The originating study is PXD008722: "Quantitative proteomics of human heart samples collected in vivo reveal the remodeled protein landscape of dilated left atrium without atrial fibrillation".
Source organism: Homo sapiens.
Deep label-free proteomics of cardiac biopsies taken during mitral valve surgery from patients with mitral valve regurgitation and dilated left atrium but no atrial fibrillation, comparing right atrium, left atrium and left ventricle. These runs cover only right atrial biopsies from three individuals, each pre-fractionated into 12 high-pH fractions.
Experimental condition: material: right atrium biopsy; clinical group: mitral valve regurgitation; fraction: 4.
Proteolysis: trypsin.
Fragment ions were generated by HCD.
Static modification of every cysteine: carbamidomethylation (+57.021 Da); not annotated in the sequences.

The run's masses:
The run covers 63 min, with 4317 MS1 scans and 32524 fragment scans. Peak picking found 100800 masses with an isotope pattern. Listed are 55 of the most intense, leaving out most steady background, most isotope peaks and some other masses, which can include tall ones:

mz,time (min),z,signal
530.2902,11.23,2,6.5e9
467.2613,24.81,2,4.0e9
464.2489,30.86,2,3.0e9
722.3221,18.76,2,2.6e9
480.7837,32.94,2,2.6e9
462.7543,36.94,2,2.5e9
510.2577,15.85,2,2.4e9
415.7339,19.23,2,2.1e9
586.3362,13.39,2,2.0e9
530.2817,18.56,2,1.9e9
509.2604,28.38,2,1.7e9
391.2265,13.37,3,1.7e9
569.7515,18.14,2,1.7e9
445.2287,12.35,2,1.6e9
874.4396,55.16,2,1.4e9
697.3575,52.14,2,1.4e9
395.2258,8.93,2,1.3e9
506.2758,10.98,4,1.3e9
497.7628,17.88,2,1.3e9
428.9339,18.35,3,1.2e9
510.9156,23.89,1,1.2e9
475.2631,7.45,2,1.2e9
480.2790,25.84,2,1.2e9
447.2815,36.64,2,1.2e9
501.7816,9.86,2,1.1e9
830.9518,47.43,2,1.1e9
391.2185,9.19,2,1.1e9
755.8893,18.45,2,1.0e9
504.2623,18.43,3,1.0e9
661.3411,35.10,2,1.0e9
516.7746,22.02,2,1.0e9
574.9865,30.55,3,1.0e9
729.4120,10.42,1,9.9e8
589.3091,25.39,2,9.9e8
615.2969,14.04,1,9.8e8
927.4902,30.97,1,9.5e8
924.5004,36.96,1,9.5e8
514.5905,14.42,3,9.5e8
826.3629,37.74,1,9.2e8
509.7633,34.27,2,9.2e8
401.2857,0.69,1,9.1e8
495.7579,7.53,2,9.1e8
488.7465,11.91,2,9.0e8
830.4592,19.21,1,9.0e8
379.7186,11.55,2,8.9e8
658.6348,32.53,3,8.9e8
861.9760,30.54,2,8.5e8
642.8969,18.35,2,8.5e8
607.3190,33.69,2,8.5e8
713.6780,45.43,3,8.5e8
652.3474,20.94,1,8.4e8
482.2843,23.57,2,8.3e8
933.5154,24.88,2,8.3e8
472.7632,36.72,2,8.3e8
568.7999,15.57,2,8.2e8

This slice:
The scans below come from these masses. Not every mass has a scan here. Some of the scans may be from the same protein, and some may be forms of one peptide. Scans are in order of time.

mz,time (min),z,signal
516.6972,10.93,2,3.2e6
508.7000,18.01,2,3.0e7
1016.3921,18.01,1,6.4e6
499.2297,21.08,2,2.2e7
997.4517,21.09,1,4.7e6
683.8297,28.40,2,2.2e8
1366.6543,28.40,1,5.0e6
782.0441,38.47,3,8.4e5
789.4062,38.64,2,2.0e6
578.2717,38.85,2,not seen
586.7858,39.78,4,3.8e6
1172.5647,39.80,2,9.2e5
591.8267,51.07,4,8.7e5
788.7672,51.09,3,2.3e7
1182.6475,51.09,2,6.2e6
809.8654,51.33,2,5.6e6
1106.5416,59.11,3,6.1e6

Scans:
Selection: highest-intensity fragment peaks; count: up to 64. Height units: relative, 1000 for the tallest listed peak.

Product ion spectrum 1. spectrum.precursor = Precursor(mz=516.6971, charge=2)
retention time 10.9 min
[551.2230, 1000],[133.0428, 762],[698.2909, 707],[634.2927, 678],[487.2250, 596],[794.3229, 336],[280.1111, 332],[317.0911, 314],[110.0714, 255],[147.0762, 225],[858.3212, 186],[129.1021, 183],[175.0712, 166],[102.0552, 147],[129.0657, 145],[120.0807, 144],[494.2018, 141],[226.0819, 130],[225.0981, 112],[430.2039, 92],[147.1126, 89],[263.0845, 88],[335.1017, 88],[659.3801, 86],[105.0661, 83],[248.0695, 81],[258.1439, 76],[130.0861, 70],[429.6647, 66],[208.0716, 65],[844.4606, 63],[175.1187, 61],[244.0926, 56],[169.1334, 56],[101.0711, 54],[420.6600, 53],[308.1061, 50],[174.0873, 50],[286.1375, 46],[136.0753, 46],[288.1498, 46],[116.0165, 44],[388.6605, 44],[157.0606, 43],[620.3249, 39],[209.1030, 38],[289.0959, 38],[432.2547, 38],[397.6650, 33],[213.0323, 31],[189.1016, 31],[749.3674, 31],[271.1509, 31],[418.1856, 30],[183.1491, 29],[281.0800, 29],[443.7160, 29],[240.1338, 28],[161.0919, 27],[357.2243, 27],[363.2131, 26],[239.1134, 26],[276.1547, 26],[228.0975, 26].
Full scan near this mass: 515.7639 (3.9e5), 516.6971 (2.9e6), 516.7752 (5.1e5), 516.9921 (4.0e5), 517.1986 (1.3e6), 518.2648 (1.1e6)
Ions assigned:
- 120.08: immonium F
- 133.04: immonium C(cam)
- 147.08: a2
- 157.06: b2-H2O
- 175.07: b2
- 271.15: internal GGR
- 281.08: y2
- 317.09: b3-H2O
- 335.10: b3
- 397.67: y7-CH4SO^2
- 418.19: internal GGRM[+15.9949]
- 420.66: y7-H2O^2
- 429.66: y7^2
- 430.20: y4-CH4SO
- 487.23: y5-CH4SO
- 494.20: y4
- 551.22: y5
- 634.29: y6-CH4SO
- 698.29: y6
- 794.32: y7-CH4SO
- 858.32: y7
Leading candidate: SSCFGGRM[+15.9949]D
Confidence in the match: 0.99

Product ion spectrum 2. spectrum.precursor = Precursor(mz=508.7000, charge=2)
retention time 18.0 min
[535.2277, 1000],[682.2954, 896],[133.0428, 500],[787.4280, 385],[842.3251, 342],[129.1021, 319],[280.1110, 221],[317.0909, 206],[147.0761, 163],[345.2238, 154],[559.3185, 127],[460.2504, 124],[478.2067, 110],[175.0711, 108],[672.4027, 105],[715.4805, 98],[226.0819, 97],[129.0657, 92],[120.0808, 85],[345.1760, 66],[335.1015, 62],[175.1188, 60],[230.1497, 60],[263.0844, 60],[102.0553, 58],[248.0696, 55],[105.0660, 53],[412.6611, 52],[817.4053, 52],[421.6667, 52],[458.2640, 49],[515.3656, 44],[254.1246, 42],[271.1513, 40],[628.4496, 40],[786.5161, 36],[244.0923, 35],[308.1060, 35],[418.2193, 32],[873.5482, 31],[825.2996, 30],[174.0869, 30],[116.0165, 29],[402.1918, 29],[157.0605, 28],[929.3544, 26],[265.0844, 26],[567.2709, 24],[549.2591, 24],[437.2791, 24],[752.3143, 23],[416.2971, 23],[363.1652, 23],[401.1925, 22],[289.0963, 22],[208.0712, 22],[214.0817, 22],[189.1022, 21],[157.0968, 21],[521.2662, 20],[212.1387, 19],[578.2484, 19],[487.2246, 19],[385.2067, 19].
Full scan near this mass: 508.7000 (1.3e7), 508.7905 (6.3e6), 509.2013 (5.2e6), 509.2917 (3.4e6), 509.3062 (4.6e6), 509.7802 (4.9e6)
Compared with scan 1, this peptide measures about 15.99 Da lighter. Shared peaks include scan 1's b2 and b3. Moved by the same mass: scan 1's y2 to 265.08, y4 to 478.21, y5 to 535.23, y6 to 682.30, y7 to 842.33.
Ions assigned:
- 120.08: immonium F
- 133.04: immonium C(cam)
- 147.08: a2
- 157.06: b2-H2O
- 175.07: b2
- 248.07: internal SC
- 265.08: y2
- 271.15: internal GGR
- 280.11: internal CF-CO
- 308.11: internal CF
- 317.09: b3-H2O
- 335.10: b3
- 402.19: internal GGRM
- 412.66: y7-H2O^2
- 418.22: internal FGGR
- 421.67: y7^2
- 478.21: y4
- 535.23: y5
- 682.30: y6
- 752.31: b7
- 825.30: y7-NH3
- 842.33: y7
- 929.35: y8
Leading candidate: SSCFGGRMD
Confidence in the match: 0.99

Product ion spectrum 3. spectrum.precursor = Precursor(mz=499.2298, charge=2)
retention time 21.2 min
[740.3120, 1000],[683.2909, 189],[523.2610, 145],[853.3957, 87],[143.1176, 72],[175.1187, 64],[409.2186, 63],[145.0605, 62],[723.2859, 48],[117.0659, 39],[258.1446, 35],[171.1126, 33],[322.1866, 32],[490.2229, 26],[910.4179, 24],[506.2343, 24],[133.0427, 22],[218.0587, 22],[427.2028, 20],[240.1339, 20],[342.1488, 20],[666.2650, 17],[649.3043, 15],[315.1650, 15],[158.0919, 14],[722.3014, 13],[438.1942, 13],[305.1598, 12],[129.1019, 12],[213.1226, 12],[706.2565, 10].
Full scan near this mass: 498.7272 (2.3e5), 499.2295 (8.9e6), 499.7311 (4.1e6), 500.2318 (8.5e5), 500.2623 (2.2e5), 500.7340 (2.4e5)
Ions assigned:
- 117.07: a2
- 133.04: immonium C(cam)
- 143.12: internal GL-CO
- 145.06: b2
- 158.09: y1-NH3
- 171.11: internal GL
- 175.12: y1
- 218.06: internal GC
- 240.13: b3-H2O
- 258.14: b3
- 305.16: y2-NH3
- 315.17: b4
- 322.19: y2
- 342.15: y5^2
- 409.22: y3
- 427.20: y7^2
- 490.22: precursor-H2O^2
- 506.23: y4-NH3
- 523.26: y4
- 666.27: y5-NH3
- 683.29: y5
- 722.30: y6-H2O
- 723.29: y6-NH3
- 740.31: y6
- 853.40: y7
- 910.42: y8
Leading candidate: SGLGCNSFR
Confidence in the match: 0.99

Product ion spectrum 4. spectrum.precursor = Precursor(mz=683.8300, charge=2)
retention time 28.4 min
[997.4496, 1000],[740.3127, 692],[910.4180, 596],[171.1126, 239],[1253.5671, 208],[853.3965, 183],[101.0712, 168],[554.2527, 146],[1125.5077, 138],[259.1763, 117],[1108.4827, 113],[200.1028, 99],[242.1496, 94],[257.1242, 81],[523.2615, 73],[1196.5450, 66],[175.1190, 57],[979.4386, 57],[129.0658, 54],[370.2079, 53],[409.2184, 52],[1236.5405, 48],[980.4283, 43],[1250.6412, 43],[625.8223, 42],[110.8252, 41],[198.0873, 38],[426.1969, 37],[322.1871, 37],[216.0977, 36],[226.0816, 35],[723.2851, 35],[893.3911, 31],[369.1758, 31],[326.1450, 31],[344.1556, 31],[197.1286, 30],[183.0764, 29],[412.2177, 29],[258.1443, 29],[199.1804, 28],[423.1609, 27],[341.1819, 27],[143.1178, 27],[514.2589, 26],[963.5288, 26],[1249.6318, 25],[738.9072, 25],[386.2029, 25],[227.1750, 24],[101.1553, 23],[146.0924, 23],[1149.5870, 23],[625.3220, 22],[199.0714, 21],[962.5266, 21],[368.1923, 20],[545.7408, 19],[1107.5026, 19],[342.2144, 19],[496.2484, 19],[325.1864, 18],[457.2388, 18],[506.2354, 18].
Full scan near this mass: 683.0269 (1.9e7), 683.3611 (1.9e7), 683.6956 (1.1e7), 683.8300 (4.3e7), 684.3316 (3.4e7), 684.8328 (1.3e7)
Relative to scan 3, this peptide measures about 369.20 Da heavier. The peaks in common include that scan's y1, y2, y3, y4, y6, y7 and y8. Moved by the same mass: that scan's b2 to 514.26 (b6 here).
Ions assigned:
- 101.07: immonium Q
- 129.07: internal GA
- 143.12: a2
- 171.11: b2
- 175.12: y1
- 198.09: internal QS-H2O
- 200.10: internal AQ
- 216.10: internal QS
- 242.15: b3
- 257.12: internal GAQ
- 258.14: internal SGL
- 322.19: y2
- 342.21: a4
- 344.16: internal GAQS
- 370.21: b4
- 386.20: internal QSGL
- 409.22: y3
- 457.24: b5
- 496.25: b6-H2O
- 506.24: y4-NH3
- 514.26: b6
- 523.26: y4
- 554.25: y10-H2O^2
- 723.29: y6-NH3
- 740.31: y6
- 853.40: y7
- 893.39: y8-NH3
- 910.42: y8
- 979.44: y9-H2O
- 980.43: y9-NH3
- 997.45: y9
- 1107.50: y10-H2O
- 1108.48: y10-NH3
- 1125.51: y10
- 1196.55: y11
- 1236.54: y12-NH3
- 1253.57: y12
Leading candidate: IGAQSGLGCNSFR
Confidence in the match: 0.99

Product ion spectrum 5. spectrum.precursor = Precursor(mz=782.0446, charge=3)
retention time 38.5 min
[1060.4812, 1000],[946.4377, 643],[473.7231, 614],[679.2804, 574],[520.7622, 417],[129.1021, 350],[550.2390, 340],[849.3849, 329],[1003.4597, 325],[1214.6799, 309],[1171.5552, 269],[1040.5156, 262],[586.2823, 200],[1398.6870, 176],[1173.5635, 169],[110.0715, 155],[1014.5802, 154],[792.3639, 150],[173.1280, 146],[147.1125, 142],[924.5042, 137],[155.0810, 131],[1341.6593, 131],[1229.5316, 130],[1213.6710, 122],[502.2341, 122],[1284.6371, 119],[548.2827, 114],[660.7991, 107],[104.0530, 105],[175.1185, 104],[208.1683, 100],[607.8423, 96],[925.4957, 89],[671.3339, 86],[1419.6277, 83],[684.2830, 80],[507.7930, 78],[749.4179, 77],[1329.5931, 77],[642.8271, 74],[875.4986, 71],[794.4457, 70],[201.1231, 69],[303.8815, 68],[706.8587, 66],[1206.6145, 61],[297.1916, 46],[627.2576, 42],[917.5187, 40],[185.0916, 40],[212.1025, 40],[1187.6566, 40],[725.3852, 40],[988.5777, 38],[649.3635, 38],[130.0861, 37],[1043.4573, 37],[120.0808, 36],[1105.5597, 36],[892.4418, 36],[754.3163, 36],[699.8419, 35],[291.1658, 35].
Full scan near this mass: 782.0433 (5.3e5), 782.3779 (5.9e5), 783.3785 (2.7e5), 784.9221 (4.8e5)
Ions assigned:
- 104.05: immonium M
- 110.07: immonium H
- 155.08: internal GP
- 175.12: y1
- 212.10: internal GGP
- 473.72: y8^2
- 502.23: y9^2
- 520.76: b10^2
- 550.24: y4
- 586.28: b11^2
- 642.83: b12^2
- 671.33: b13^2
- 679.28: y5
- 699.84: b14^2
- 792.36: y6
- 794.45: b8
- 849.38: y7
- 925.50: b9
- 946.44: y8
- 1003.46: y9
- 1040.52: b10
- 1043.46: y10-NH3
- 1060.48: y10
- 1171.56: b11
- 1173.56: y11
- 1284.64: b12
- 1341.66: b13
- 1398.69: b14
- 1419.63: y13
Leading candidate: KTAIHTAAMDMLGGPGIESQCR
Confidence in the match: 0.99

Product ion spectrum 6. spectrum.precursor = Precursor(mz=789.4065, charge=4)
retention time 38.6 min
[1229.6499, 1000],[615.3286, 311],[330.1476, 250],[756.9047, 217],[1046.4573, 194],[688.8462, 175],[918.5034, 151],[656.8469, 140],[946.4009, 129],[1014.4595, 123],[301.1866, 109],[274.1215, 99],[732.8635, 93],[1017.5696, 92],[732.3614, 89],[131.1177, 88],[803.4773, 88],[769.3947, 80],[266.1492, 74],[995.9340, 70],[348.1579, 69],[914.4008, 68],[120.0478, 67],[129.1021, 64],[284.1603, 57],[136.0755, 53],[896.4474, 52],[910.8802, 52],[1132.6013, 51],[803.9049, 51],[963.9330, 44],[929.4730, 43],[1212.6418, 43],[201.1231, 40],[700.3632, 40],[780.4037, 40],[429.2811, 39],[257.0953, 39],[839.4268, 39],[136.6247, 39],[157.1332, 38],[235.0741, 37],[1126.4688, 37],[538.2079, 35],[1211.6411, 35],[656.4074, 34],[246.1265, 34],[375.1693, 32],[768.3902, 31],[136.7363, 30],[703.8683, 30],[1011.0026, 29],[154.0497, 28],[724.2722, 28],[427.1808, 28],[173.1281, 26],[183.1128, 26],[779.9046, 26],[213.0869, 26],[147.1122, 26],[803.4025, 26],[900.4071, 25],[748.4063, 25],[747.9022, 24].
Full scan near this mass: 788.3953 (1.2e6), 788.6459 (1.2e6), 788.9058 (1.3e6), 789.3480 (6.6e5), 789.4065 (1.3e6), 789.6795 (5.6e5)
Ions assigned: none
Leading candidate: unidentified

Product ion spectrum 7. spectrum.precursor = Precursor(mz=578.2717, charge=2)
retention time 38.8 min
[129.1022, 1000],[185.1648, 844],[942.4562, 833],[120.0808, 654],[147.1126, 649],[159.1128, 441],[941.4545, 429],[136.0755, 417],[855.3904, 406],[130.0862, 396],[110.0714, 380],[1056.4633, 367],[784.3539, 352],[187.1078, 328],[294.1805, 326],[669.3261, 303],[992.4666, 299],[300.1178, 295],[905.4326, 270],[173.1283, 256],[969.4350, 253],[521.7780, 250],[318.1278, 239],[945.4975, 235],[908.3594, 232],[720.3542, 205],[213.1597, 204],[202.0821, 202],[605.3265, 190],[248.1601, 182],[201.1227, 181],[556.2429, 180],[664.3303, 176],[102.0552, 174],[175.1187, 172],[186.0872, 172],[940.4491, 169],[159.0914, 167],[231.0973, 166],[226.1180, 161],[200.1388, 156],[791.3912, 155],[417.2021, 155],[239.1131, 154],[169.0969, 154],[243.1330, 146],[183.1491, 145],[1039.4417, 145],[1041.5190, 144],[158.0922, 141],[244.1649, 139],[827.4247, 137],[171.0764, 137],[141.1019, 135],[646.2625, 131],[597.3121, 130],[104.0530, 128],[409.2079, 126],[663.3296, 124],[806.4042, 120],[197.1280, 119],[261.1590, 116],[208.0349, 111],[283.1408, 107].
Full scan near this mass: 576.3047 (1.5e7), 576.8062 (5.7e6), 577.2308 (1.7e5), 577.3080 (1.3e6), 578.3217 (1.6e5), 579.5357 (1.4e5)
Ions assigned:
- 104.05: immonium M
- 120.08: immonium F
- 129.10: y1-H2O
- 130.09: y1-NH3
- 147.11: y1
- 159.11: a2
- 169.10: b2-H2O
- 187.11: b2
- 283.14: b3-H2O
- 294.18: y2
- 409.21: y3
- 556.24: y4
- 605.33: y5-CH4SO
- 669.33: y5
- 720.35: y6-CH4SO
- 784.35: y6
- 791.39: y7-CH4SO
- 855.39: y7
- 905.43: y8-CH4SO
- 969.44: y8
- 992.47: y9-CH4SO
- 1039.44: y9-NH3
- 1056.46: y9
Leading candidate: VSNADLM[+15.9949]DFK
Confidence in the match: 0.99

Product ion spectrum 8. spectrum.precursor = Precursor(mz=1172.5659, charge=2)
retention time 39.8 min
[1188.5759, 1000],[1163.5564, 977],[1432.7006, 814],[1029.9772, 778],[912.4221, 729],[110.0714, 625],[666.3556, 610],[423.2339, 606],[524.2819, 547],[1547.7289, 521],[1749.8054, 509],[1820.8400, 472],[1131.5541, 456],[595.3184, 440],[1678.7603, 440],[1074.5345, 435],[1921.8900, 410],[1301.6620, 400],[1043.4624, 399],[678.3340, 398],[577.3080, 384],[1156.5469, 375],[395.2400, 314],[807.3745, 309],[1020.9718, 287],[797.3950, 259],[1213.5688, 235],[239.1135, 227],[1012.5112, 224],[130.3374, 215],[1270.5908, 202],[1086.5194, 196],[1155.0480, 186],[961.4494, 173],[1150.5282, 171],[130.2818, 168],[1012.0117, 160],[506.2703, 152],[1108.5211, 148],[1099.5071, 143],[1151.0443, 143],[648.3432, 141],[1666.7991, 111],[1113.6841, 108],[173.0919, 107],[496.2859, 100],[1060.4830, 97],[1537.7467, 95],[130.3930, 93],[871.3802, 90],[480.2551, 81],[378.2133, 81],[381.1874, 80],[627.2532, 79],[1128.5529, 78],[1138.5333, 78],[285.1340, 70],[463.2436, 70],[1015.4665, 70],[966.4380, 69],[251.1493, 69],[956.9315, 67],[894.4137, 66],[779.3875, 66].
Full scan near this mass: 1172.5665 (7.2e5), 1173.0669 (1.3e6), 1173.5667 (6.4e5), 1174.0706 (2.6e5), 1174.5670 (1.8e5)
Ions assigned:
- 110.07: immonium H
- 173.09: b2
- 239.11: internal HT
- 251.15: internal IH
- 381.19: internal HTAA
- 395.24: a4
- 423.23: b4
- 463.24: y3
- 496.29: a5
- 506.27: b5-H2O
- 524.28: b5
- 577.31: b6-H2O
- 595.32: b6
- 648.34: b7-H2O
- 666.36: b7
- 678.33: y5
- 779.39: b8-H2O
- 797.40: b8
- 807.37: y6
- 894.41: b9-H2O
- 912.42: b9
- 961.45: y18^2
- 1015.47: a10
- 1020.97: y19-H2O^2
- 1029.98: y19^2
- 1043.46: b10
- 1074.53: y9
- 1086.52: y20^2
- 1099.51: b21^2
- 1128.55: a11
- 1131.55: y10
- 1138.53: b11-H2O
- 1156.55: b11
- 1163.56: precursor-H2O^2
- 1188.58: y11
- 1213.57: b12
- 1270.59: b13
- 1301.66: y12
- 1432.70: y13
- 1537.75: b16
- 1547.73: y14
- 1666.80: b17
- 1678.76: y15
- 1749.81: y16
- 1820.84: y17
- 1921.89: y18
Leading candidate: TAIHTAAMDMLGGPGIESQCRK
Confidence in the match: 0.99

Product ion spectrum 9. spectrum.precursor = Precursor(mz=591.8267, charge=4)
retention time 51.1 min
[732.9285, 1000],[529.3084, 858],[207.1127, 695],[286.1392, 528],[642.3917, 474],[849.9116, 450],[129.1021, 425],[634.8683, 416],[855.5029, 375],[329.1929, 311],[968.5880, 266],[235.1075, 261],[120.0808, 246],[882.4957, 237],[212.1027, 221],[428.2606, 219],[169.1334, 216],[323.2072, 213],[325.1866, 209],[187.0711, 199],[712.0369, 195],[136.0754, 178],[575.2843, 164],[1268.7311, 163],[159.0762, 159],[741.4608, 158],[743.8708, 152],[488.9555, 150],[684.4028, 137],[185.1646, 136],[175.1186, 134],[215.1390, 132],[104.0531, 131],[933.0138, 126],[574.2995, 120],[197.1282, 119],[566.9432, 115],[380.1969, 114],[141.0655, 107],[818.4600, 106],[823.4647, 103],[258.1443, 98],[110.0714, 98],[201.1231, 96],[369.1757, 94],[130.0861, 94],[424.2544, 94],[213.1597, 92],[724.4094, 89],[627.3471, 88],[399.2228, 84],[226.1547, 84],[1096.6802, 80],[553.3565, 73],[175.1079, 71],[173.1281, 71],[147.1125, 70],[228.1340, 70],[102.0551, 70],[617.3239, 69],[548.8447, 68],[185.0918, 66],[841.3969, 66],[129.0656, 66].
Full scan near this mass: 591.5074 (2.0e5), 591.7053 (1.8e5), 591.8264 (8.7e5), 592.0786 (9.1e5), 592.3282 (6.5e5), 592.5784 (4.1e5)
Ions assigned:
- 129.07: internal GA
- 159.08: a2
- 169.13: internal PV-CO
- 173.13: internal TV-CO
- 175.12: y1
- 185.16: internal VL-CO
- 187.07: b2
- 197.13: internal PV
- 201.12: internal TV
- 212.10: internal NP
- 213.16: internal VL
- 215.14: internal LT
- 228.13: internal LN
- 258.14: a3
- 286.14: b3
- 329.19: y3
- 369.18: internal PVGD
- 399.22: b4
- 428.26: y4
- 488.96: y14^3
- 529.31: y5
- 548.84: y10^2
- 634.87: y12^2
- 642.39: y6
- 684.40: y13^2
- 724.41: y14-NH3^2
- 732.93: y14^2
- 741.46: y7
- 818.46: y16^2
- 855.50: y8
- 882.50: y18^2
- 933.01: y19^2
- 968.59: y9
- 1096.68: y10
- 1268.73: y12
Leading candidate: ADVLTTGAGNPVGDKLNVITVGPR
Confidence in the match: 0.99

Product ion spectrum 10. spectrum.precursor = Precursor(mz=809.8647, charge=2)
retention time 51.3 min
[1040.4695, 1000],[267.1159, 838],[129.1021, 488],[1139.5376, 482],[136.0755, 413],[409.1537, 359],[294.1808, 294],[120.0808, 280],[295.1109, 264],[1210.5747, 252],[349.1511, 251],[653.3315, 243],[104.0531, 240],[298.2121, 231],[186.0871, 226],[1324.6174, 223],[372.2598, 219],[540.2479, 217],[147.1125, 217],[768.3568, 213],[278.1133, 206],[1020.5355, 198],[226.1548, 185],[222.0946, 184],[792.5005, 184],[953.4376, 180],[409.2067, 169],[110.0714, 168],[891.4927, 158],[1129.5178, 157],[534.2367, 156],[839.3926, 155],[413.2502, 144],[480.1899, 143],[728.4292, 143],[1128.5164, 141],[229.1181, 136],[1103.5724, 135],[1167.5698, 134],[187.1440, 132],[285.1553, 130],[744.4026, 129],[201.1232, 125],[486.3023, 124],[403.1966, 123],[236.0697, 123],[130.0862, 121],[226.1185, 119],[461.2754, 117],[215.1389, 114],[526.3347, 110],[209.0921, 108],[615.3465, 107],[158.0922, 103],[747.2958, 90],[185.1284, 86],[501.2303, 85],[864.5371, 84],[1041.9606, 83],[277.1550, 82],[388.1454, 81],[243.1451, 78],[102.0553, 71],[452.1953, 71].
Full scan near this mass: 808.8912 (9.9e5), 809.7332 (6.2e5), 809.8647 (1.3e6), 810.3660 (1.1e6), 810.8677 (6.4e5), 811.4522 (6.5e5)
Relative to scan 7, this peptide measures about 463.19 Da heavier. Shared peaks include scan 7's y1, y2 and y3.
Ions assigned:
- 104.05: immonium M
- 120.08: immonium F
- 129.10: y1-H2O
- 130.09: y1-NH3
- 136.08: immonium Y
- 147.11: y1
- 158.09: internal NA-CO
- 186.09: internal NA
- 201.12: internal DL-CO
- 229.12: internal DL
- 267.12: a2
- 277.16: y2-NH3
- 278.11: internal YN
- 285.16: internal NAV
- 294.18: y2
- 295.11: b2
- 349.15: internal YNA
- 388.15: internal SNAD
- 409.15: b3
- 409.21: y3
- 452.20: a4
- 480.19: b4
- 540.25: y4
- 653.33: y5
- 768.36: y6
- 839.39: y7
- 953.44: y8
- 1040.47: y9
- 1139.54: y10
- 1210.57: y11
- 1324.62: y12
Leading candidate: MYNAVSNADLMDFK
Confidence in the match: 0.99

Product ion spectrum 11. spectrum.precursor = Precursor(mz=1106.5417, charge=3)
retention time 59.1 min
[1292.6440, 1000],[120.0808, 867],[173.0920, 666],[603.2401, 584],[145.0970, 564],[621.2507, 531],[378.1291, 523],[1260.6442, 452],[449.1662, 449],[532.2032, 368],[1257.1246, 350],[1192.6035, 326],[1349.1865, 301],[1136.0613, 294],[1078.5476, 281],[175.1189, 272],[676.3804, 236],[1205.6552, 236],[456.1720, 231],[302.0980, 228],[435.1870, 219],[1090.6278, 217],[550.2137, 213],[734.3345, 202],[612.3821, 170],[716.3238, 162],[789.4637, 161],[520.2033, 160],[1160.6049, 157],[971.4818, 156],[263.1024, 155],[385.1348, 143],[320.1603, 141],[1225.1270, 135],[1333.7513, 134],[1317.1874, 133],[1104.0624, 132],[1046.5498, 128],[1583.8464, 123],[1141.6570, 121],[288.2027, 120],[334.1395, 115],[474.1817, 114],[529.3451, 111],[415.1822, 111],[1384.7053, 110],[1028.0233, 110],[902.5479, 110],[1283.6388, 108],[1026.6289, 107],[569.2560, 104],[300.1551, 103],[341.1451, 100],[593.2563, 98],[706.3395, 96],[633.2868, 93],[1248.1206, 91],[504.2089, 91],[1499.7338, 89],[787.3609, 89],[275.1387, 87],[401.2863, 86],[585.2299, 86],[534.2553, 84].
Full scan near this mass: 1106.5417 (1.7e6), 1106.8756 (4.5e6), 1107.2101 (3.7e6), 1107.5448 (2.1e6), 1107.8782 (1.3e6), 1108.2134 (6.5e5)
Ions assigned:
- 120.08: immonium F
- 145.10: a2
- 173.09: b2
- 175.12: y1
- 263.10: internal FD
- 288.20: y2
- 300.16: internal DAI
- 302.10: internal DDA
- 320.16: b3
- 334.14: internal AFD
- 378.13: internal FDD
- 401.29: y3
- 415.18: internal DDAI
- 435.19: b4
- 449.17: internal AFDD
- 529.35: y4
- 532.20: b5-H2O
- 550.21: b5
- 593.26: a6
- 603.24: b6-H2O
- 612.38: y5-CH4SO
- 621.25: b6
- 676.38: y5
- 706.34: a7
- 716.32: b7-H2O
- 734.33: b7
- 787.36: b8-H2O
- 789.46: y6
- 902.55: y7
- 971.48: y16^2
- 1026.63: y9-CH4SO
- 1028.02: y17^2
- 1046.55: y18-CH4SO^2
- 1078.55: y18^2
- 1090.63: y9
- 1104.06: y19-CH4SO^2
- 1136.06: y19^2
- 1141.66: y10-CH4SO
- 1160.60: y20-CH4SO^2
- 1192.60: y20^2
- 1205.66: y10
- 1225.13: y21-CH4SO^2
- 1248.12: y21-H2O^2
- 1257.12: y21^2
- 1260.64: y22-CH4SO^2
- 1283.64: y22-H2O^2
- 1292.64: y22^2
- 1317.19: y23-CH4SO^2
- 1333.75: y11
- 1349.19: y23^2
- 1384.71: y24^2
- 1499.73: y26^2
- 1583.85: y13
Leading candidate: TAFDDAIAELDTLNEDSYKDSTLIM[+15.9949]QLLR
Confidence in the match: 0.99

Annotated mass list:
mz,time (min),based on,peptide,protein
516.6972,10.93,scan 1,SSCFGGRM[+15.9949]D,NPPA
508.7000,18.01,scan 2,SSCFGGRMD,NPPA
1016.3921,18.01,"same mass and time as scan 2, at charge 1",SSCFGGRMD,NPPA
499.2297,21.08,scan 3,SGLGCNSFR,NPPA
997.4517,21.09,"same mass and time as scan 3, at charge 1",SGLGCNSFR,NPPA
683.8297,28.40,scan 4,IGAQSGLGCNSFR,NPPA
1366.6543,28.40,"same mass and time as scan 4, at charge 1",IGAQSGLGCNSFR,NPPA
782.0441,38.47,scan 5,KTAIHTAAMDMLGGPGIESQCR,HSDL2
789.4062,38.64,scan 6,unlabelled,-
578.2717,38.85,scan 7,VSNADLM[+15.9949]DFK,NPPA
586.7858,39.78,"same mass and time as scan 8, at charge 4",TAIHTAAMDMLGGPGIESQCRK,HSDL2
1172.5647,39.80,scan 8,TAIHTAAMDMLGGPGIESQCRK,HSDL2
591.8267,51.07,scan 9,ADVLTTGAGNPVGDKLNVITVGPR,CAT
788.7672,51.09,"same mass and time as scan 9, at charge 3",ADVLTTGAGNPVGDKLNVITVGPR,CAT
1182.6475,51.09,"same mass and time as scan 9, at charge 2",ADVLTTGAGNPVGDKLNVITVGPR,CAT
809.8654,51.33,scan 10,MYNAVSNADLMDFK,NPPA
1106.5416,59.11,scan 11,TAFDDAIAELDTLNEDSYKDSTLIM[+15.9949]QLLR,YWHAG

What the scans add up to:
- Scans 1, 2, 3, 4, 7 and 10: 5 peptides of Natriuretic peptides A (NPPA, P01160). These scans cover residues 28-41, 128-136 and 138-150 of its 151 residues.
- Scans 5 and 8: 2 peptides of Hydroxysteroid dehydrogenase-like protein 2 (HSDL2, Q6YN16). These scans cover residues 198-220 of its 418 residues.